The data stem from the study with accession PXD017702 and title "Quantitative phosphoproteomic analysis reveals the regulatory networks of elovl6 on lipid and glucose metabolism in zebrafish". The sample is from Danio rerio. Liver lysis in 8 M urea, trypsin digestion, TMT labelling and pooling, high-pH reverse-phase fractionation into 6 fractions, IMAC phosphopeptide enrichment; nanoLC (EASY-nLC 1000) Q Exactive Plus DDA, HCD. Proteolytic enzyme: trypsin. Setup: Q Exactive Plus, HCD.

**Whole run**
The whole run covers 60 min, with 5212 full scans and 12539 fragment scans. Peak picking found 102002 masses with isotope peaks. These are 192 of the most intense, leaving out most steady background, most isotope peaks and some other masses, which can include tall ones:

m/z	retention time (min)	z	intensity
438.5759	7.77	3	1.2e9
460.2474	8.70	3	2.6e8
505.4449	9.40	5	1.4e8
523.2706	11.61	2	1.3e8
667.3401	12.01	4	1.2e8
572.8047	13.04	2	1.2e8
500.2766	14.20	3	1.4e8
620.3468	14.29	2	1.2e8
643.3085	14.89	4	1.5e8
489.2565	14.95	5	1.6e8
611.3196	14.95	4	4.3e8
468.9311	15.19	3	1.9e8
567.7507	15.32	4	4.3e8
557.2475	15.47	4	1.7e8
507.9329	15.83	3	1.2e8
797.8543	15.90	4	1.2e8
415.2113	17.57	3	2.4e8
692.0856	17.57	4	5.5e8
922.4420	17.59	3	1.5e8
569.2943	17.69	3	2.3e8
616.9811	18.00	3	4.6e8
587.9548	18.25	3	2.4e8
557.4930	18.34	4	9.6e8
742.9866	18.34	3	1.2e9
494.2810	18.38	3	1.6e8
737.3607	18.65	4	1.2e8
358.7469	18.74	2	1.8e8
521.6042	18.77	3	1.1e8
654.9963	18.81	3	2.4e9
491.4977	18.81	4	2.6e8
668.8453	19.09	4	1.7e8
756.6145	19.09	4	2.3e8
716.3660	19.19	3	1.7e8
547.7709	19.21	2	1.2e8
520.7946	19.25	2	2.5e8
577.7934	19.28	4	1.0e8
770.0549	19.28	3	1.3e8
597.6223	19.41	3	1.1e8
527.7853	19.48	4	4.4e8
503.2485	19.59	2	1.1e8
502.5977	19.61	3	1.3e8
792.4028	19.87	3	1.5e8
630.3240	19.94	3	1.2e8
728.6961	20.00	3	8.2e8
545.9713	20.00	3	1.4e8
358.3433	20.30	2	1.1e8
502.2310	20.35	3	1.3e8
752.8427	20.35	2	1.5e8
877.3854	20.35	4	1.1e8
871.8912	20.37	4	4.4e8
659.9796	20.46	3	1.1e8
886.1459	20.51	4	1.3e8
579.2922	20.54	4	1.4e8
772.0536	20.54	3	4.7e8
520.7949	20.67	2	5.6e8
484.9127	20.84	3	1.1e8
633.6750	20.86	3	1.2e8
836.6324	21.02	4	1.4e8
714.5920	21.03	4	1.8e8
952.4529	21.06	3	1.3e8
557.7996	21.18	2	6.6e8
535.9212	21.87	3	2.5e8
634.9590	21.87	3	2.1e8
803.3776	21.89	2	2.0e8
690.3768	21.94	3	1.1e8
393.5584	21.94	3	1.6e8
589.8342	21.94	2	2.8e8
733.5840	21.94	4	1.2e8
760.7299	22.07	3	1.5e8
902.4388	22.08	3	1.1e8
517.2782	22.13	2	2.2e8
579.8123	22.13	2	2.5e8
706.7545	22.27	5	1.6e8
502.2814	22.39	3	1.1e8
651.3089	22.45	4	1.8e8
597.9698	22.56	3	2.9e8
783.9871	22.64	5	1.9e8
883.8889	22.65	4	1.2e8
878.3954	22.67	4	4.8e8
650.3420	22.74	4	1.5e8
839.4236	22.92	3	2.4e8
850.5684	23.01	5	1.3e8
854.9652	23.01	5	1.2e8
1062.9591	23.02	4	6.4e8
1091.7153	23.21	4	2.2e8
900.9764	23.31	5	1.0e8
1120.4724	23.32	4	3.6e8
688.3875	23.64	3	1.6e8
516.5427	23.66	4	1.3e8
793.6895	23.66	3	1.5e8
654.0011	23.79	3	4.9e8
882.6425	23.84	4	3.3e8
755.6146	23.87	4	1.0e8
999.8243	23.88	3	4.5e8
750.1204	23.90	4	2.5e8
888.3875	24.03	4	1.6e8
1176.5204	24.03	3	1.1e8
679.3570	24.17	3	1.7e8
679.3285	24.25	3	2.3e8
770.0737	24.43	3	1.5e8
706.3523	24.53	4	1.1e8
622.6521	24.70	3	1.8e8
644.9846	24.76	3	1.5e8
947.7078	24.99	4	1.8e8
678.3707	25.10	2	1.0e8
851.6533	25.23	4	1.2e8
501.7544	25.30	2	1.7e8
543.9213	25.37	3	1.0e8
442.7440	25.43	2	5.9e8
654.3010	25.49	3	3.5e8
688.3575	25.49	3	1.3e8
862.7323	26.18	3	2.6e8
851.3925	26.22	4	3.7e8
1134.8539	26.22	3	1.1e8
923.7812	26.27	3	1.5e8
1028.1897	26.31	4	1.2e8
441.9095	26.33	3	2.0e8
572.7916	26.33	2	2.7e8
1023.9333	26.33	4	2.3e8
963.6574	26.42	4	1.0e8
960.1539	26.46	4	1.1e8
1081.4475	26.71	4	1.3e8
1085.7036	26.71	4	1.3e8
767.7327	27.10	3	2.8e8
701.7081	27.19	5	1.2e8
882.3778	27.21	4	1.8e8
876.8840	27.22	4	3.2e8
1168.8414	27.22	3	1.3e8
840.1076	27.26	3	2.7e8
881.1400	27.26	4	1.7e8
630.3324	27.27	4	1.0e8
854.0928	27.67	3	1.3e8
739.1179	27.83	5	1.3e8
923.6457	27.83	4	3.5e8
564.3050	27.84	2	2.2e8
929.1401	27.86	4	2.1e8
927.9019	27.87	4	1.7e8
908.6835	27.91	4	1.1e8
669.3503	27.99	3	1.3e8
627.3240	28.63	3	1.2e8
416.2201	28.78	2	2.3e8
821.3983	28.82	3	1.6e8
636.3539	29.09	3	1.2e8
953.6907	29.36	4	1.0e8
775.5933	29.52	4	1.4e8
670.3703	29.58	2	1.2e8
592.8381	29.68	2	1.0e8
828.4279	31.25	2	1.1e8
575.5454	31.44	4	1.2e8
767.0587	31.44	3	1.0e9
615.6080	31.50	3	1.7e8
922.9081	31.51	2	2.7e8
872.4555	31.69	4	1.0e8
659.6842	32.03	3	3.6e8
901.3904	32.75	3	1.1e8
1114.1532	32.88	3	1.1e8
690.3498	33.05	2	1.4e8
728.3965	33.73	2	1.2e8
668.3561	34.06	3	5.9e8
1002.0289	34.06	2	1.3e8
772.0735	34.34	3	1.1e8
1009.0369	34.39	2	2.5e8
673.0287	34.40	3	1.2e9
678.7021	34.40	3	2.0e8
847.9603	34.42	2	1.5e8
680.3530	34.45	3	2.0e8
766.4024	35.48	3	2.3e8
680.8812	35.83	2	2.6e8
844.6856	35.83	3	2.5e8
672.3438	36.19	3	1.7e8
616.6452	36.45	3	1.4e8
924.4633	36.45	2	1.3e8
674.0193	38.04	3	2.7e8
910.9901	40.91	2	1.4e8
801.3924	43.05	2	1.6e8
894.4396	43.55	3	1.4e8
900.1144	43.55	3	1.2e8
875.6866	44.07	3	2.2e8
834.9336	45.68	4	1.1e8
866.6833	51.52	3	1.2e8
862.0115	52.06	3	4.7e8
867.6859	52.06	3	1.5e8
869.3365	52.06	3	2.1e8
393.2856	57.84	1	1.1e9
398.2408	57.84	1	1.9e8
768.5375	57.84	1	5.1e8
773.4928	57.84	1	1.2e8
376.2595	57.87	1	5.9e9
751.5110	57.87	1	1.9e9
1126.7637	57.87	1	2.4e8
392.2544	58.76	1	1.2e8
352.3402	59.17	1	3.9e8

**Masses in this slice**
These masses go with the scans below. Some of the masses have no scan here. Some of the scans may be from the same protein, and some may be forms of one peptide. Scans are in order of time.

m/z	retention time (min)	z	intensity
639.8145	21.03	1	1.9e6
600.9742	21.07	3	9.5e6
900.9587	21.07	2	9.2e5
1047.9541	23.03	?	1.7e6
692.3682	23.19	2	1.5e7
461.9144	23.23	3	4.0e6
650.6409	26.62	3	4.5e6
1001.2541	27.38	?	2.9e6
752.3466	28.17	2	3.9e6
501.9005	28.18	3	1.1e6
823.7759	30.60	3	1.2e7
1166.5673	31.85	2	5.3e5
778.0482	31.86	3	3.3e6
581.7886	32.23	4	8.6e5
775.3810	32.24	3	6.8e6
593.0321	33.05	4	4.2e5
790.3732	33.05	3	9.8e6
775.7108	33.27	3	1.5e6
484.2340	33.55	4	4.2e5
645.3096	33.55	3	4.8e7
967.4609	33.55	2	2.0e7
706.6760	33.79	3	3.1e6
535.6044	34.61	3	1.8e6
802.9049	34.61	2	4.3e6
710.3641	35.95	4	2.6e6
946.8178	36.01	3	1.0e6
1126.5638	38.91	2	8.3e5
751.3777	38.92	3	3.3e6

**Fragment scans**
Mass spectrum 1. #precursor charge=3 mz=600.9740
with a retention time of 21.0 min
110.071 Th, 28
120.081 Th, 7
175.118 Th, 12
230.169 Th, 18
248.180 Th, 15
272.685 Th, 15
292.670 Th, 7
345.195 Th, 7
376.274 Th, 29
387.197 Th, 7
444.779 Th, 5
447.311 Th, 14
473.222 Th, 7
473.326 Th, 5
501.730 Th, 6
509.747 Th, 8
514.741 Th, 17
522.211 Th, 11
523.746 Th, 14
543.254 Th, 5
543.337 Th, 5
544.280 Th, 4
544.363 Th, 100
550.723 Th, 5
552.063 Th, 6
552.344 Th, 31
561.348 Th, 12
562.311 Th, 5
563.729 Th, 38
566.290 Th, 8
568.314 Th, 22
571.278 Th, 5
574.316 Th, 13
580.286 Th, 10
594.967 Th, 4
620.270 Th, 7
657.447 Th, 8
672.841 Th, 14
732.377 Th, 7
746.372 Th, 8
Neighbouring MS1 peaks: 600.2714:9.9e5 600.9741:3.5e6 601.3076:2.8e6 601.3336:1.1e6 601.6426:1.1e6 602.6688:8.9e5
Suggested sequence: (tmt)-RES(ph)SC(cam)NTLPAK(tmt) (90%) / (tmt)-RESS(ph)C(cam)NTLPAK(tmt) (10%)
From: Rho guanine nucleotide exchange factor 18 isoform X1 (arhgef18b, A0AB32TGC8)
Identified fragments, taking the likeliest candidate: 544.363 [y3]; 563.729 [b7-H2O++]; 376.274 [y1]; 568.314 [prec-H3PO4+++]; 230.169 [whole tag]; 272.685 [y3++]; 523.746 [b7-H3PO4++]; 447.311 [y2]; 522.211 [b6++]; 580.286 [b8-H3PO4++]; 657.447 [y4]; 292.670 [b3-H3PO4++]; 620.270 [b8-H2O++]; 473.222 [b6-H3PO4++]; 594.967 [prec-H2O+++]

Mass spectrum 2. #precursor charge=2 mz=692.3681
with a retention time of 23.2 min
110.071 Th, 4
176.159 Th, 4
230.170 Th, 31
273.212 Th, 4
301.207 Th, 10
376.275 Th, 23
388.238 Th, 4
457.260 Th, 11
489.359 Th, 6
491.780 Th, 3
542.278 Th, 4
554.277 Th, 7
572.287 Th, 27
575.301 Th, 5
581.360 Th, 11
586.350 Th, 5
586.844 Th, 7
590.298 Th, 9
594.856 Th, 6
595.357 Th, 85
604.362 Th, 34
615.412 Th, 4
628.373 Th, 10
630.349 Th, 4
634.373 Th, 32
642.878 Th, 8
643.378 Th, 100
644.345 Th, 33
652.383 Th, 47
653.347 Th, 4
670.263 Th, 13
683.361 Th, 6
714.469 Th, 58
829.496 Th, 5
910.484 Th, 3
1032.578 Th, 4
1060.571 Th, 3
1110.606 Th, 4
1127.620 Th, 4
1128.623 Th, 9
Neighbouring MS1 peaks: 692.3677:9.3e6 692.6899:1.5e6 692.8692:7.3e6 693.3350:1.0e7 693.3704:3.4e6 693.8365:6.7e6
Suggested sequence: (tmt)-ASS(ph)DPQLK(tmt) (98%)
From: Rho guanine nucleotide exchange factor 18 isoform X1 (arhgef18b, A0AB32TGC8)
Identified fragments: 643.378 [prec-H3PO4++]; 714.469 [y4]; 230.170 [whole tag]; 572.287 [b4-H3PO4]; 376.275 [y1]; 670.263 [b4]; 457.260 [b3-H3PO4]; 301.207 [b1]; 683.361 [prec-H2O++]; 489.359 [y2]; 829.496 [y5]; 388.238 [b2]; 273.212 [a1]; 910.484 [b7-H3PO4]

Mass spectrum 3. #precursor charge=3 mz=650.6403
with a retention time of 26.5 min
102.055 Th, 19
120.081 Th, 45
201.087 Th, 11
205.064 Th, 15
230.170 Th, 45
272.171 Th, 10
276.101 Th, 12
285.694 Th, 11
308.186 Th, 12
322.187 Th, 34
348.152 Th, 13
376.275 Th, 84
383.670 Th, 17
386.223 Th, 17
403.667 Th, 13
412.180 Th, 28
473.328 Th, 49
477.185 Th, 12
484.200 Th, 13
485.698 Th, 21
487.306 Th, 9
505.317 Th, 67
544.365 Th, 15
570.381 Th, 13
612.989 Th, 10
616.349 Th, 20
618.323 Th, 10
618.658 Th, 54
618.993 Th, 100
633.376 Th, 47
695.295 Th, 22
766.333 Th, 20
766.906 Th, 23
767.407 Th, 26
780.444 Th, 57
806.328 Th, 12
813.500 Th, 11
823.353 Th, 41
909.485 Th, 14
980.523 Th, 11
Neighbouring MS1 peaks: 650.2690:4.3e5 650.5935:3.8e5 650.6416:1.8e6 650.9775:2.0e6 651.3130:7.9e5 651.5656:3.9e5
Suggested sequence: (tmt)-SS(ph)PNAGM(ox)AEFQEK(tmt) (80%) / (tmt)-S(ph)SPNAGM(ox)AEFQEK(tmt) (20%)
From: UTP--glucose-1-phosphate uridylyltransferase (ugp2a, A0A8M2B230)
Identified fragments, taking the likeliest candidate: 376.275 [y1]; 505.317 [y2]; 780.444 [y4]; 633.376 [y3]; 120.081 [Imm-F]; 230.170 [whole tag]; 823.353 [b6]; 695.295 [b4]; 616.349 [y3-NH3]; 766.333 [b5]; 102.055 [Imm-E]; 386.223 [b2-H3PO4]; 205.064 [internal GM(ox)]; 909.485 [y5]; 484.200 [b2]; 308.186 [y3-H2O++]; 276.101 [internal AGM(ox)]; 806.328 [b6-NH3]; 980.523 [y6]; 201.087 [internal AE]; 487.306 [y2-H2O]

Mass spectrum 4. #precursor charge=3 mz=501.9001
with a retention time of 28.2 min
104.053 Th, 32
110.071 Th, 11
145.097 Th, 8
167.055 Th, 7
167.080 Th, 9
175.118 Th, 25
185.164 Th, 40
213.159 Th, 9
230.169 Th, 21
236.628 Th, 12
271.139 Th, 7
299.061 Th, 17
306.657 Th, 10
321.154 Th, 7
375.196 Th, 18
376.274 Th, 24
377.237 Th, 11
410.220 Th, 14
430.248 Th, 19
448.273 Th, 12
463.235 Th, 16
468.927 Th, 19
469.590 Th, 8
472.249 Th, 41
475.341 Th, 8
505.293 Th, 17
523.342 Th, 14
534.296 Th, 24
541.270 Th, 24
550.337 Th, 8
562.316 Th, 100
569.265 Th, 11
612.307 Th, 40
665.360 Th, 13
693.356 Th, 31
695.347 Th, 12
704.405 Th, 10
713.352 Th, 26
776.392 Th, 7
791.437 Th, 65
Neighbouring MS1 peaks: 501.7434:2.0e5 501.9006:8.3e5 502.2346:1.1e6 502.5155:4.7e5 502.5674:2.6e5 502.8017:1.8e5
Suggested sequence: (tmt)-FAGGMTAS(ph)PAER (99%)
From: POC1 centriolar protein homolog B (poc1b, A2CEH0)
Identified fragments: 562.316 [b4]; 472.249 [y4]; 612.307 [y6-H3PO4]; 104.053 [Imm-M]; 693.356 [b5]; 713.352 [y7-H3PO4]; 175.118 [y1]; 541.270 [y5-H3PO4]; 230.169 [whole tag]; 375.196 [y3]; 505.293 [b3]; 665.360 [a5]; 236.628 [y4++]; 448.273 [b2]; 377.237 [b1]; 306.657 [y6-H3PO4++]; 271.139 [y5-H3PO4++]; 776.392 [b6-H2O]

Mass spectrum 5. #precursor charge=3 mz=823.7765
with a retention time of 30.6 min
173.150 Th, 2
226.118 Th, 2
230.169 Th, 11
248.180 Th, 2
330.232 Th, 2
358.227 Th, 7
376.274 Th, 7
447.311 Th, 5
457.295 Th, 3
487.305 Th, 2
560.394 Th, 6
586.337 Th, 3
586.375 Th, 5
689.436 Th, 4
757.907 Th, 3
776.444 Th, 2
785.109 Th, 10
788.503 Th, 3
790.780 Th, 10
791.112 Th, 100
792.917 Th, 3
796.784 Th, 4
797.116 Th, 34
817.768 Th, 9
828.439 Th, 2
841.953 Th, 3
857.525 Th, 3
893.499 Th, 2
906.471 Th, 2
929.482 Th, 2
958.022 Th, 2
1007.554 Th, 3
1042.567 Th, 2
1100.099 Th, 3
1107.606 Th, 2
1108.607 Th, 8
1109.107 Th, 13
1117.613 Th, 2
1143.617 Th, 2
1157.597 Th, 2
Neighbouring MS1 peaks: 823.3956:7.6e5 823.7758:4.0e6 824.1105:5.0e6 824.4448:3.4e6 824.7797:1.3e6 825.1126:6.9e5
Suggested sequence: (tmt)-QVENQTLTSQRS(ph)VELAK(tmt) (90%) / (tmt)-QVENQTLTS(ph)QRSVELAK(tmt) (5%)
From: A kinase (PRKA) anchor protein 1b isoform X1 (akap1b, A0AC58HB09)
Identified fragments, taking the likeliest candidate: 791.112 [prec-H3PO4+++]; 230.169 [whole tag]; 817.768 [prec-H2O+++]; 376.274 [y1]; 358.227 [b1]; 560.394 [y3]; 447.311 [y2]; 689.436 [y4]; 1007.554 [y16-H3PO4++]; 788.503 [y5]; 757.907 [b11++]; 457.295 [b2]; 857.525 [y6-H3PO4]; 841.953 [b13-H3PO4++]; 586.337 [b3]; 929.482 [b6]; 828.439 [b5]; 1143.617 [b8]; 1042.567 [b7]; 330.232 [a1]; 958.022 [y15-H3PO4++]; 906.471 [b14-H3PO4++]; 893.499 [y14-H3PO4++]

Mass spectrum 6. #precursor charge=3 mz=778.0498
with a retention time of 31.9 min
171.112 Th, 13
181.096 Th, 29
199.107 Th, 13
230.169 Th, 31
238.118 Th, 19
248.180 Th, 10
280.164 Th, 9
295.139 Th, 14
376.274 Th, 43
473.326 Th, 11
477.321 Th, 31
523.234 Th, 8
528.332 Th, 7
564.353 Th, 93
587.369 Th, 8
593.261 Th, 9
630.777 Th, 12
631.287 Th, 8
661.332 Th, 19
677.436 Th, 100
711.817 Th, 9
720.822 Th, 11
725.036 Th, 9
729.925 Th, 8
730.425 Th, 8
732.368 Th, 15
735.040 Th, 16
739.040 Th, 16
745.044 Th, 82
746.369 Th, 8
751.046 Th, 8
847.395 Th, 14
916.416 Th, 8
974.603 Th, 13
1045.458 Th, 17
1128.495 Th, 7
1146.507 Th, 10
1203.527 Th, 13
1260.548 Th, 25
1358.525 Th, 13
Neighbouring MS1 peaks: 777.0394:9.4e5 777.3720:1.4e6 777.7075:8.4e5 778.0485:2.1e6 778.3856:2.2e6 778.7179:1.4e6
Suggested sequence: (tmt)-TSQDADS(ph)ETGGPTVLSTK(tmt) (98%)
From: Conserved oligomeric Golgi complex subunit 2 (cog2, Q7ZUD7)
Identified fragments: 677.436 [y4]; 564.353 [y3]; 376.274 [y1]; 230.169 [whole tag]; 477.321 [y2]; 181.096 [internal PT-H2O]; 1260.548 [b11-H3PO4]; 661.332 [b4]; 1045.458 [b8-H3PO4]; 732.368 [b5]; 847.395 [b6]; 171.112 [internal PT-CO]; 1358.525 [b11]; 199.107 [internal PT]; 974.603 [y7]; 1203.527 [b10-H3PO4]; 1146.507 [b9-H3PO4]; 916.416 [b7-H3PO4]

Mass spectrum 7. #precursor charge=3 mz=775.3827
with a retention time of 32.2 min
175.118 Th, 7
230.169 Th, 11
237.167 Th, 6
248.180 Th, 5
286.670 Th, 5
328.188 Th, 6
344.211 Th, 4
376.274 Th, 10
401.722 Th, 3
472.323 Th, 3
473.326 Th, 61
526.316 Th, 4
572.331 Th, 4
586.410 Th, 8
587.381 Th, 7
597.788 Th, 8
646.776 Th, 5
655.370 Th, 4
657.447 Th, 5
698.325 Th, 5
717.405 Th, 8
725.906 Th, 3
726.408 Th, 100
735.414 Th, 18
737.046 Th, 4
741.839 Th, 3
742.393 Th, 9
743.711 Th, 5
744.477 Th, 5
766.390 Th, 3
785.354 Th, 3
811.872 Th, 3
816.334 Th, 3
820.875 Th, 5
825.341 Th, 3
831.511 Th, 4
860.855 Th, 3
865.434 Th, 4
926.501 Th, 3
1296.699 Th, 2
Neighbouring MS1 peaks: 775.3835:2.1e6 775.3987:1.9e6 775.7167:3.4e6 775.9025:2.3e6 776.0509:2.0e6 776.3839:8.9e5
Suggested sequence: (tmt)-RADT(ph)FGGYDSNSSALPK(tmt) (99%)
From: Rho guanine nucleotide exchange factor 18 isoform X1 (arhgef18b, A0AB32TGC8)
Identified fragments: 473.326 [y2]; 230.169 [whole tag]; 376.274 [y1]; 597.788 [b9-H3PO4++]; 586.410 [y3]; 237.167 [y2++]; 328.188 [b4-H3PO4++]; 657.447 [y4]; 286.670 [b3++]; 646.776 [b9++]; 744.477 [y5]; 698.325 [b11-H3PO4++]; 820.875 [b14-H3PO4++]; 572.331 [b3]; 655.370 [b4-H3PO4]; 831.511 [y6]; 785.354 [b13-H3PO4++]; 825.341 [b13-H2O++]; 401.722 [b5-H3PO4++]; 741.839 [b12-H3PO4++]; 860.855 [b14-H2O++]

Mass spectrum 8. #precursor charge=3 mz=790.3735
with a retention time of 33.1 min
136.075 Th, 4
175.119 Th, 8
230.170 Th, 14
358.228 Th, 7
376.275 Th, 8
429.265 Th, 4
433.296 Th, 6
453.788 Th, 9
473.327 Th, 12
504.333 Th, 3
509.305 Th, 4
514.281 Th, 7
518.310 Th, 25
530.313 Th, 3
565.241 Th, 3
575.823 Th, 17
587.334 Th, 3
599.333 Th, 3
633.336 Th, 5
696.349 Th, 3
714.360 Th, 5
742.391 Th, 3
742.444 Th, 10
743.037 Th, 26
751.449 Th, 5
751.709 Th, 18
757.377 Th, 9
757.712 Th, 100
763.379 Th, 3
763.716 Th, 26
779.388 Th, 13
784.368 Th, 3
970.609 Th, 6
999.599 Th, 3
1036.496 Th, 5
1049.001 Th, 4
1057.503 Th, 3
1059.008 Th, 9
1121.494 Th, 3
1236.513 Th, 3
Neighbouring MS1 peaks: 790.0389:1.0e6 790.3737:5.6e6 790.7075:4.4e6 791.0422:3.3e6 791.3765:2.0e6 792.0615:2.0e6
Suggested sequence: (tmt)-QATS(ph)DYEDDEGGK(tmt)LFR (98%)
From: Aryl hydrocarbon receptor nuclear translocator isoform X1 (arnt, A0A8M2B4T8)
Identified fragments: 757.712 [prec-H3PO4+++]; 518.310 [y7++]; 575.823 [y8++]; 230.170 [whole tag]; 779.388 [y11++]; 453.788 [y6++]; 175.119 [y1]; 358.228 [b1]; 714.360 [b5-H3PO4]; 633.336 [y9++]; 429.265 [b2]; 136.075 [Imm-Y]; 1049.001 [b15-H3PO4++]; 509.305 [y7-H2O++]; 784.368 [prec-H2O+++]; 1236.513 [b9-H3PO4]; 1121.494 [b8-H3PO4]; 530.313 [b3]; 599.333 [b4-H3PO4]

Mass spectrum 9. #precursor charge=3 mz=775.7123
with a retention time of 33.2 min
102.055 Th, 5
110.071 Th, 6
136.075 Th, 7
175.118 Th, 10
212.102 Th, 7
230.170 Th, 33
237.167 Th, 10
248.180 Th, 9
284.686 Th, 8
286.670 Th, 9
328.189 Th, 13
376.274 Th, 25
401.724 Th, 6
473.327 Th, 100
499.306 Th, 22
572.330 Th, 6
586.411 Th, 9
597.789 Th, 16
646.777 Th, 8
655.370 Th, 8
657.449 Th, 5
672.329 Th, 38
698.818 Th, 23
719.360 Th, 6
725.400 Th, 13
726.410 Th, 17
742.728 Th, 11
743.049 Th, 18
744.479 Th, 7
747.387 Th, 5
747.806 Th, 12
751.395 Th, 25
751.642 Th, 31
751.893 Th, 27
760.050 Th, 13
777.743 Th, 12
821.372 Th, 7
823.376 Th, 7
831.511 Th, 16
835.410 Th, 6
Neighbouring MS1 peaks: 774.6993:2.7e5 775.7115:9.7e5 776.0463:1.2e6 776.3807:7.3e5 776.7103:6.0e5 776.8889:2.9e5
Compared with scan 7, this peptide measures about 0.99 Da heavier. The peaks in common include scan 7's b9++, y1, y2, y2++, y3, y4, y5 and y6.
Suggested sequence: (tmt)-RADT(ph)FGGYDSN(deam)SSALPK(tmt) (90%)
From: Rho guanine nucleotide exchange factor 18 isoform X1 (arhgef18b, A0AB32TGC8)
Identified fragments: 473.327 [y2]; 230.170 [whole tag]; 376.274 [y1]; 698.818 [b11-H3PO4++]; 743.049 [prec-H3PO4+++]; 831.511 [y6]; 597.789 [b9-H3PO4++]; 328.189 [b4-H3PO4++]; 747.806 [b11++]; 237.167 [y2++]; 586.411 [y3]; 286.670 [b3++]; 646.777 [b9++]; 655.370 [b4-H3PO4]; 744.479 [y5]; 136.075 [Imm-Y]; 821.372 [b14-H3PO4++]; 572.330 [b3]; 401.724 [b5-H3PO4++]; 657.449 [y4]

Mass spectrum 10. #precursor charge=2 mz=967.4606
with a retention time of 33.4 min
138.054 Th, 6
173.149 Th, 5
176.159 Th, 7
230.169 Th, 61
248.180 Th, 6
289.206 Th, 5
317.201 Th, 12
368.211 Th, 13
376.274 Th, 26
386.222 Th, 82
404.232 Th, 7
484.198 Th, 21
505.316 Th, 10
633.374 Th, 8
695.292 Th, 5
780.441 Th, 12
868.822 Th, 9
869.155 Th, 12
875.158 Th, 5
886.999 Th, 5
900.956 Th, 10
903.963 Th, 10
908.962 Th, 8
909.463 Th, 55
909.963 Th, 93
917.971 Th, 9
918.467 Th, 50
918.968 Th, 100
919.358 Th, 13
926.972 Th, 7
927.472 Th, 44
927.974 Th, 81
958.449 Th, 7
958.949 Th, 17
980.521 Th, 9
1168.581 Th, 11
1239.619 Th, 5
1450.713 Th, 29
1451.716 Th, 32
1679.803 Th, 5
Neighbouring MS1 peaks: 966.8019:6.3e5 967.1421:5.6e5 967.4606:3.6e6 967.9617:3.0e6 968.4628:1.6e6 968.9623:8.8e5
Suggested sequence: (tmt)-SS(ph)PNAGMAEFQEK(tmt) (98%)
From: UTP--glucose-1-phosphate uridylyltransferase (ugp2a, A0A8M2B230)
Identified fragments: 918.968 [prec-H3PO4++ 13C]; 386.222 [b2-H3PO4]; 230.169 [whole tag]; 918.467 [prec-H3PO4++]; 1451.716 [y11 13C]; 1450.713 [y11]; 376.274 [y1]; 484.198 [b2]; 958.949 [prec-NH3++]; 780.441 [y4]; 317.201 [b1]; 1168.581 [y8]; 505.316 [y2]; 980.521 [y6]; 633.374 [y3]; 958.449 [prec-H2O++]; 1239.619 [y9]; 695.292 [b4]; 289.206 [a1]

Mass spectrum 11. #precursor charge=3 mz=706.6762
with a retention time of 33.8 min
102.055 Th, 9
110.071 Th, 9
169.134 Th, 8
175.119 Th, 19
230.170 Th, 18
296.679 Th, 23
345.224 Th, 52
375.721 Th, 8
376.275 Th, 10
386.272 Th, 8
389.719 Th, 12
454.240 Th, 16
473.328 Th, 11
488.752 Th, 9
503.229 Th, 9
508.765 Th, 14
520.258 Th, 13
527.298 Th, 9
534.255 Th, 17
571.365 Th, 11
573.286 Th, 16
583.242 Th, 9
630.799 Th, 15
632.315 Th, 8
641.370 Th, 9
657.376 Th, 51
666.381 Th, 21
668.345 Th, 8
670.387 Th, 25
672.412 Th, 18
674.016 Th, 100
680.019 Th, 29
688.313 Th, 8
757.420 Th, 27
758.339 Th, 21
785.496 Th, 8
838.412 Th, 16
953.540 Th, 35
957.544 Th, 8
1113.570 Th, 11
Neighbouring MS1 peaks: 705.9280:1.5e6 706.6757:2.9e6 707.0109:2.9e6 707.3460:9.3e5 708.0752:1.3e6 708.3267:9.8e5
Suggested sequence: (tmt)-RHS(ph)WEC(cam)PVSPIDLGR (99%)
From: Rho guanine nucleotide exchange factor 18 isoform X1 (arhgef18b, A0AB32TGC8)
Identified fragments: 674.016 [prec-H3PO4+++]; 345.224 [y3]; 953.540 [y9]; 757.420 [y7]; 670.387 [y6]; 296.679 [b3-H3PO4++]; 175.119 [y1]; 230.170 [whole tag]; 534.255 [b6-H3PO4++]; 454.240 [b5-H3PO4++]; 838.412 [b12-H3PO4++]; 389.719 [b4-H3PO4++]; 1113.570 [y10]; 583.242 [b6++]; 503.229 [b5++]; 110.071 [Imm-H]; 102.055 [Imm-E]; 386.272 [b1]; 632.315 [b8-H3PO4++]

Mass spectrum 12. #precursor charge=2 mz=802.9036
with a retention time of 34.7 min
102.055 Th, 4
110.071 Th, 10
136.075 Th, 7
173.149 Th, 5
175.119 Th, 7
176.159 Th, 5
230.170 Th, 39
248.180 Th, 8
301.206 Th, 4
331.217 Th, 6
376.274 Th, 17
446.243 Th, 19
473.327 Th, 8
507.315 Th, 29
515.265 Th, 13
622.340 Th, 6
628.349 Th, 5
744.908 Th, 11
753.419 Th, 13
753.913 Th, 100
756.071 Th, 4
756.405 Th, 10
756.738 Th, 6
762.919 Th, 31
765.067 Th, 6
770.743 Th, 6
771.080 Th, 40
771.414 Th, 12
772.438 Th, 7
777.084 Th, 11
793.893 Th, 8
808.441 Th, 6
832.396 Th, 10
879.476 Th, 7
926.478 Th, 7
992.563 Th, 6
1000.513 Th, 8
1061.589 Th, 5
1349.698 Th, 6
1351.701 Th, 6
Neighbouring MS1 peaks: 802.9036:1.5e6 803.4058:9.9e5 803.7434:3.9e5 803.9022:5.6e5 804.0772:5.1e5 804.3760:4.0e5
Suggested sequence: (tmt)-TDS(ph)LASVDMK(tmt) (99%)
From: Rho guanine nucleotide exchange factor 18 isoform X1 (arhgef18b, A0AB32TGC8)
Identified fragments: 753.913 [prec-H3PO4++]; 230.170 [whole tag]; 507.315 [y2]; 446.243 [b2]; 376.274 [y1]; 515.265 [b3-H3PO4]; 793.893 [prec-H2O++]; 1000.513 [b8-H3PO4]; 879.476 [y6]; 331.217 [b1]; 622.340 [y3]; 992.563 [y7]; 808.441 [y5]; 628.349 [b4-H3PO4]; 1061.589 [y8-H3PO4]

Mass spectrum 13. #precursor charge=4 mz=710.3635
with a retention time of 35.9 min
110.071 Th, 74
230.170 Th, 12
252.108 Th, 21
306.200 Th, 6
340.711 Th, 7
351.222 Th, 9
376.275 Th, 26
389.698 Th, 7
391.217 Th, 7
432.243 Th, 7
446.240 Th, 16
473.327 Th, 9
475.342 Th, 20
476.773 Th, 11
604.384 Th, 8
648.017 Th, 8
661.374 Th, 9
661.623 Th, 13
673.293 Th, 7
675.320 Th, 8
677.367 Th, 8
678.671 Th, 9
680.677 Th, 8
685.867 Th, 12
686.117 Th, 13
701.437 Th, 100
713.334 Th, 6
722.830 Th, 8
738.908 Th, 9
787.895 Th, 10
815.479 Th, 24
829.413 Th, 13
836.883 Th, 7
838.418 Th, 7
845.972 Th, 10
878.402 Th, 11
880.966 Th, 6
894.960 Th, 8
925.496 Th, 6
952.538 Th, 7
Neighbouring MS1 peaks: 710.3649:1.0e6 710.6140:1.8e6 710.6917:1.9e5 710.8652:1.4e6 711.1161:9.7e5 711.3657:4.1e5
Suggested sequence: (tmt)-RRS(ph)S(ph)LPSGDVLDTIHNPEVK(tmt) (99%)
From: Protein phosphatase 1H (ppm1h, Q05AL2)
Identified fragments: 701.437 [y4]; 110.071 [Imm-H]; 376.275 [y1]; 815.479 [y5]; 252.108 [internal HN]; 475.342 [y2]; 446.240 [b5-H3PO4++]; 686.117 [prec-H3PO4++++ 13C]; 685.867 [prec-H3PO4++++]; 230.170 [whole tag]; 878.402 [b13-H2O++]; 476.773 [y6++]; 787.895 [b12-H3PO4++]; 738.908 [y11-NH3++]; 351.222 [y4++]; 894.960 [b14-H3PO4++]; 675.320 [b15+++]; 604.384 [y3]; 722.830 [b10++]; 673.293 [b9++]; 838.418 [b13-H3PO4++]; 389.698 [b4-H3PO4++]; 836.883 [b12++]; 952.538 [y6]; 925.496 [y15++]; 306.200 [b3-H3PO4++]; 713.334 [b16+++]

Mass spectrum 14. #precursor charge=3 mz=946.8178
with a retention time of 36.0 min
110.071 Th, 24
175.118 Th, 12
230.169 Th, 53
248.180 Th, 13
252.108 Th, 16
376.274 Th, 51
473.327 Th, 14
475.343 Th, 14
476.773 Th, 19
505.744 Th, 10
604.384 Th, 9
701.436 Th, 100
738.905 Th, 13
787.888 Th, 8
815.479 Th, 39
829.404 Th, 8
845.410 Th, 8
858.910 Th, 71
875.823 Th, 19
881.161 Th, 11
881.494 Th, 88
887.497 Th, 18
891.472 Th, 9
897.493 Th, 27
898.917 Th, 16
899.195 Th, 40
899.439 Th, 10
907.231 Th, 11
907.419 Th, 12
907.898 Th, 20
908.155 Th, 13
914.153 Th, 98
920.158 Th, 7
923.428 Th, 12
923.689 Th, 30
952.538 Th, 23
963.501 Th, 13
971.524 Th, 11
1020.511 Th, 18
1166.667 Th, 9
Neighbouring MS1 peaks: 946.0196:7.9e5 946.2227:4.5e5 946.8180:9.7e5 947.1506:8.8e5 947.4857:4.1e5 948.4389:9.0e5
Same neutral mass as scan 13, in a different charge state and at about the same time. The peaks in common include scan 13's y1, y2, y3, y4, y5, y6 and y6++.
Suggested sequence: (tmt)-RRS(ph)S(ph)LPSGDVLDTIHNPEVK(tmt) (50%) / (tmt)-RRS(ph)SLPS(ph)GDVLDTIHNPEVK(tmt) (30%) / (tmt)-RRSS(ph)LPS(ph)GDVLDTIHNPEVK(tmt) (5%)
From: Protein phosphatase 1H (ppm1h, Q05AL2)
Identified fragments, taking the likeliest candidate: 701.436 [y4]; 914.153 [prec-H3PO4+++]; 230.169 [whole tag]; 376.274 [y1]; 815.479 [y5]; 110.071 [Imm-H]; 952.538 [y6]; 476.773 [y6++]; 1020.511 [b16-H3PO4++]; 252.108 [internal HN]; 475.343 [y2]; 891.472 [b5-H3PO4]; 604.384 [y3]; 1166.667 [y8]; 787.888 [b12-H3PO4++]

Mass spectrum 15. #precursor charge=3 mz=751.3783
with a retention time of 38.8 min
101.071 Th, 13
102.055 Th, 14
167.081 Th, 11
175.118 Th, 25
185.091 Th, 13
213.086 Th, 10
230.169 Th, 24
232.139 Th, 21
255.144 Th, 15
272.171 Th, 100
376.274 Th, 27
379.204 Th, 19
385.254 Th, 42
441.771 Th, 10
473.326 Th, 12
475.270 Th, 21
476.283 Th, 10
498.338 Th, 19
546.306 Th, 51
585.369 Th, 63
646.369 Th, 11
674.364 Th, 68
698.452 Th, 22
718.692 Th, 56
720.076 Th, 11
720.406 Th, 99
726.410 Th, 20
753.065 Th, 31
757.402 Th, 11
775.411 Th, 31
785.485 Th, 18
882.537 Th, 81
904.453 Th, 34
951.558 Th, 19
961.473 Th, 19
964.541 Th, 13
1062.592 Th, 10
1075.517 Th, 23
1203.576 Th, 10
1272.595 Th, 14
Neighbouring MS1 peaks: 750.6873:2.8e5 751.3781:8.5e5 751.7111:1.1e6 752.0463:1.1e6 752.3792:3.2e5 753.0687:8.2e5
Suggested sequence: (tmt)-GTSAQTEGNQS(ph)PSLSLLPR (99%)
From: Rho guanine nucleotide exchange factor 18 isoform X1 (arhgef18b, A0AB32TGC8)
Identified fragments: 272.171 [y2]; 882.537 [y8]; 674.364 [b5]; 585.369 [y5]; 546.306 [b4]; 385.254 [y3]; 904.453 [b7]; 775.411 [b6]; 175.118 [y1]; 230.169 [whole tag]; 1075.517 [b9]; 698.452 [y6]; 475.270 [b3]; 951.558 [y9-H3PO4]; 498.338 [y4]; 961.473 [b8]; 785.485 [y7]; 255.144 [y2-NH3]; 102.055 [Imm-E]; 1272.595 [b11-H3PO4]; 101.071 [Imm-Q]; 185.091 [internal PS]; 167.081 [internal PS-H2O]; 646.369 [a5]; 757.402 [b6-H2O]; 476.283 [y9-H3PO4++]; 1203.576 [b10]; 441.771 [y8++]

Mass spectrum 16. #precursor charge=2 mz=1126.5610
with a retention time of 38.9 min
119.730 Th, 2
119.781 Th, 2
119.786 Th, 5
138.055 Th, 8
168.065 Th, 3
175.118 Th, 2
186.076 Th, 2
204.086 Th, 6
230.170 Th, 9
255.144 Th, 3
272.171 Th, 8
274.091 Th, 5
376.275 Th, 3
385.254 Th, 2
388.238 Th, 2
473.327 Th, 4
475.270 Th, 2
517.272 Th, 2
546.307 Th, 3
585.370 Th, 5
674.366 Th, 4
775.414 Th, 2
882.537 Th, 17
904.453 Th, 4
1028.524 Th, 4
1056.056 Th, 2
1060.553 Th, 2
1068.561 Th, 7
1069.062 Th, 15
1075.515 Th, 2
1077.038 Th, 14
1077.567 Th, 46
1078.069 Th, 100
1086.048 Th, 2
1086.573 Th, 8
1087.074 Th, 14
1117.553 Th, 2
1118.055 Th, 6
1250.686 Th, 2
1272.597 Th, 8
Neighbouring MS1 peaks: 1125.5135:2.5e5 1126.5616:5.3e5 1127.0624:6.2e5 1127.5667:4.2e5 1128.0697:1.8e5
The same neutral mass as scan 15, at another charge and at about the same time. Shared peaks include that scan's b6, b7, b9, y1, y2, y3, y5 and y8.
Suggested sequence: (tmt)-GTSAQTEGNQS(ph)PSLSLLPR (99%)
From: Rho guanine nucleotide exchange factor 18 isoform X1 (arhgef18b, A0AB32TGC8)
Identified fragments: 1078.069 [prec-H3PO4++ 13C]; 1077.567 [prec-H3PO4++]; 882.537 [y8]; 230.170 [whole tag]; 272.171 [y2]; 1272.597 [b11-H3PO4]; 1118.055 [prec-H2O++ 13C]; 585.370 [y5]; 904.453 [b7]; 674.366 [b5]; 546.307 [b4]; 255.144 [y2-NH3]; 1117.553 [prec-H2O++]; 475.270 [b3]; 385.254 [y3]; 1075.515 [b9]; 388.238 [b2]; 175.118 [y1]; 1250.686 [y12-H3PO4]; 775.414 [b6]

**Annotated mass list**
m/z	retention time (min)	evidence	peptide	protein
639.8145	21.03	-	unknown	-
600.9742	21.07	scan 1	(tmt)-RES(ph)SC(cam)NTLPAK(tmt) (site uncertain)	arhgef18b
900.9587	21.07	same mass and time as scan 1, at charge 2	(tmt)-RES(ph)SC(cam)NTLPAK(tmt) (site uncertain)	arhgef18b
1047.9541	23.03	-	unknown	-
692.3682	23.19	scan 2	(tmt)-ASS(ph)DPQLK(tmt)	arhgef18b
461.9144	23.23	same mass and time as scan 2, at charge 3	(tmt)-ASS(ph)DPQLK(tmt)	arhgef18b
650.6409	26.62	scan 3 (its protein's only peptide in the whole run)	(tmt)-SS(ph)PNAGM(ox)AEFQEK(tmt) (site uncertain)	ugp2a (rests on one peptide)
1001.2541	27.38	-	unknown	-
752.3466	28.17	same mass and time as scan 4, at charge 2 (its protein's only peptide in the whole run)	(tmt)-FAGGMTAS(ph)PAER	poc1b (rests on one peptide)
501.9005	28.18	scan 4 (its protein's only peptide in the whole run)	(tmt)-FAGGMTAS(ph)PAER	poc1b (rests on one peptide)
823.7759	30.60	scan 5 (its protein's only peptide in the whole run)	(tmt)-QVENQTLTSQRS(ph)VELAK(tmt) (site uncertain)	akap1b (rests on one peptide)
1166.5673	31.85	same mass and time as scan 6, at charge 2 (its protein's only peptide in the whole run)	(tmt)-TSQDADS(ph)ETGGPTVLSTK(tmt)	cog2 (rests on one peptide)
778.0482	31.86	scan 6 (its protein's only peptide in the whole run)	(tmt)-TSQDADS(ph)ETGGPTVLSTK(tmt)	cog2 (rests on one peptide)
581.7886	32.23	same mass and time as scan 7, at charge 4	(tmt)-RADT(ph)FGGYDSNSSALPK(tmt)	arhgef18b
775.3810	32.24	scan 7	(tmt)-RADT(ph)FGGYDSNSSALPK(tmt)	arhgef18b
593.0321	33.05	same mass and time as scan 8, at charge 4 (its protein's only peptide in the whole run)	(tmt)-QATS(ph)DYEDDEGGK(tmt)LFR	arnt (rests on one peptide)
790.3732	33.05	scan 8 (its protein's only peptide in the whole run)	(tmt)-QATS(ph)DYEDDEGGK(tmt)LFR	arnt (rests on one peptide)
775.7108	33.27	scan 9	(tmt)-RADT(ph)FGGYDSN(deam)SSALPK(tmt)	arhgef18b
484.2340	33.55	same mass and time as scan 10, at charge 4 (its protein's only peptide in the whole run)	(tmt)-SS(ph)PNAGMAEFQEK(tmt)	ugp2a (rests on one peptide)
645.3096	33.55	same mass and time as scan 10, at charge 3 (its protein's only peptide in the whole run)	(tmt)-SS(ph)PNAGMAEFQEK(tmt)	ugp2a (rests on one peptide)
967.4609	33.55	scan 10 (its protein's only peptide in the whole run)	(tmt)-SS(ph)PNAGMAEFQEK(tmt)	ugp2a (rests on one peptide)
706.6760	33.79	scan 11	(tmt)-RHS(ph)WEC(cam)PVSPIDLGR	arhgef18b
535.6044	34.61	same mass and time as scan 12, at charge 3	(tmt)-TDS(ph)LASVDMK(tmt)	arhgef18b
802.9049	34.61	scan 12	(tmt)-TDS(ph)LASVDMK(tmt)	arhgef18b
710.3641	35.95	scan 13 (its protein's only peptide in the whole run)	(tmt)-RRS(ph)S(ph)LPSGDVLDTIHNPEVK(tmt)	ppm1h (rests on one peptide)
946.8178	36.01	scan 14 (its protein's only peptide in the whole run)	(tmt)-RRS(ph)S(ph)LPSGDVLDTIHNPEVK(tmt) (site uncertain)	ppm1h (rests on one peptide)
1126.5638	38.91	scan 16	(tmt)-GTSAQTEGNQS(ph)PSLSLLPR	arhgef18b
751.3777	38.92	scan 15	(tmt)-GTSAQTEGNQS(ph)PSLSLLPR	arhgef18b

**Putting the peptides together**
- Scans 1, 2, 7, 9, 11, 12, 15 and 16: 6 peptides of Rho guanine nucleotide exchange factor 18 isoform X1 (arhgef18b, A0AB32TGC8). These scans cover residues 195-209, 1075-1110, 1132-1139, 1395-1405 and 1452-1461 of its 1541 residues.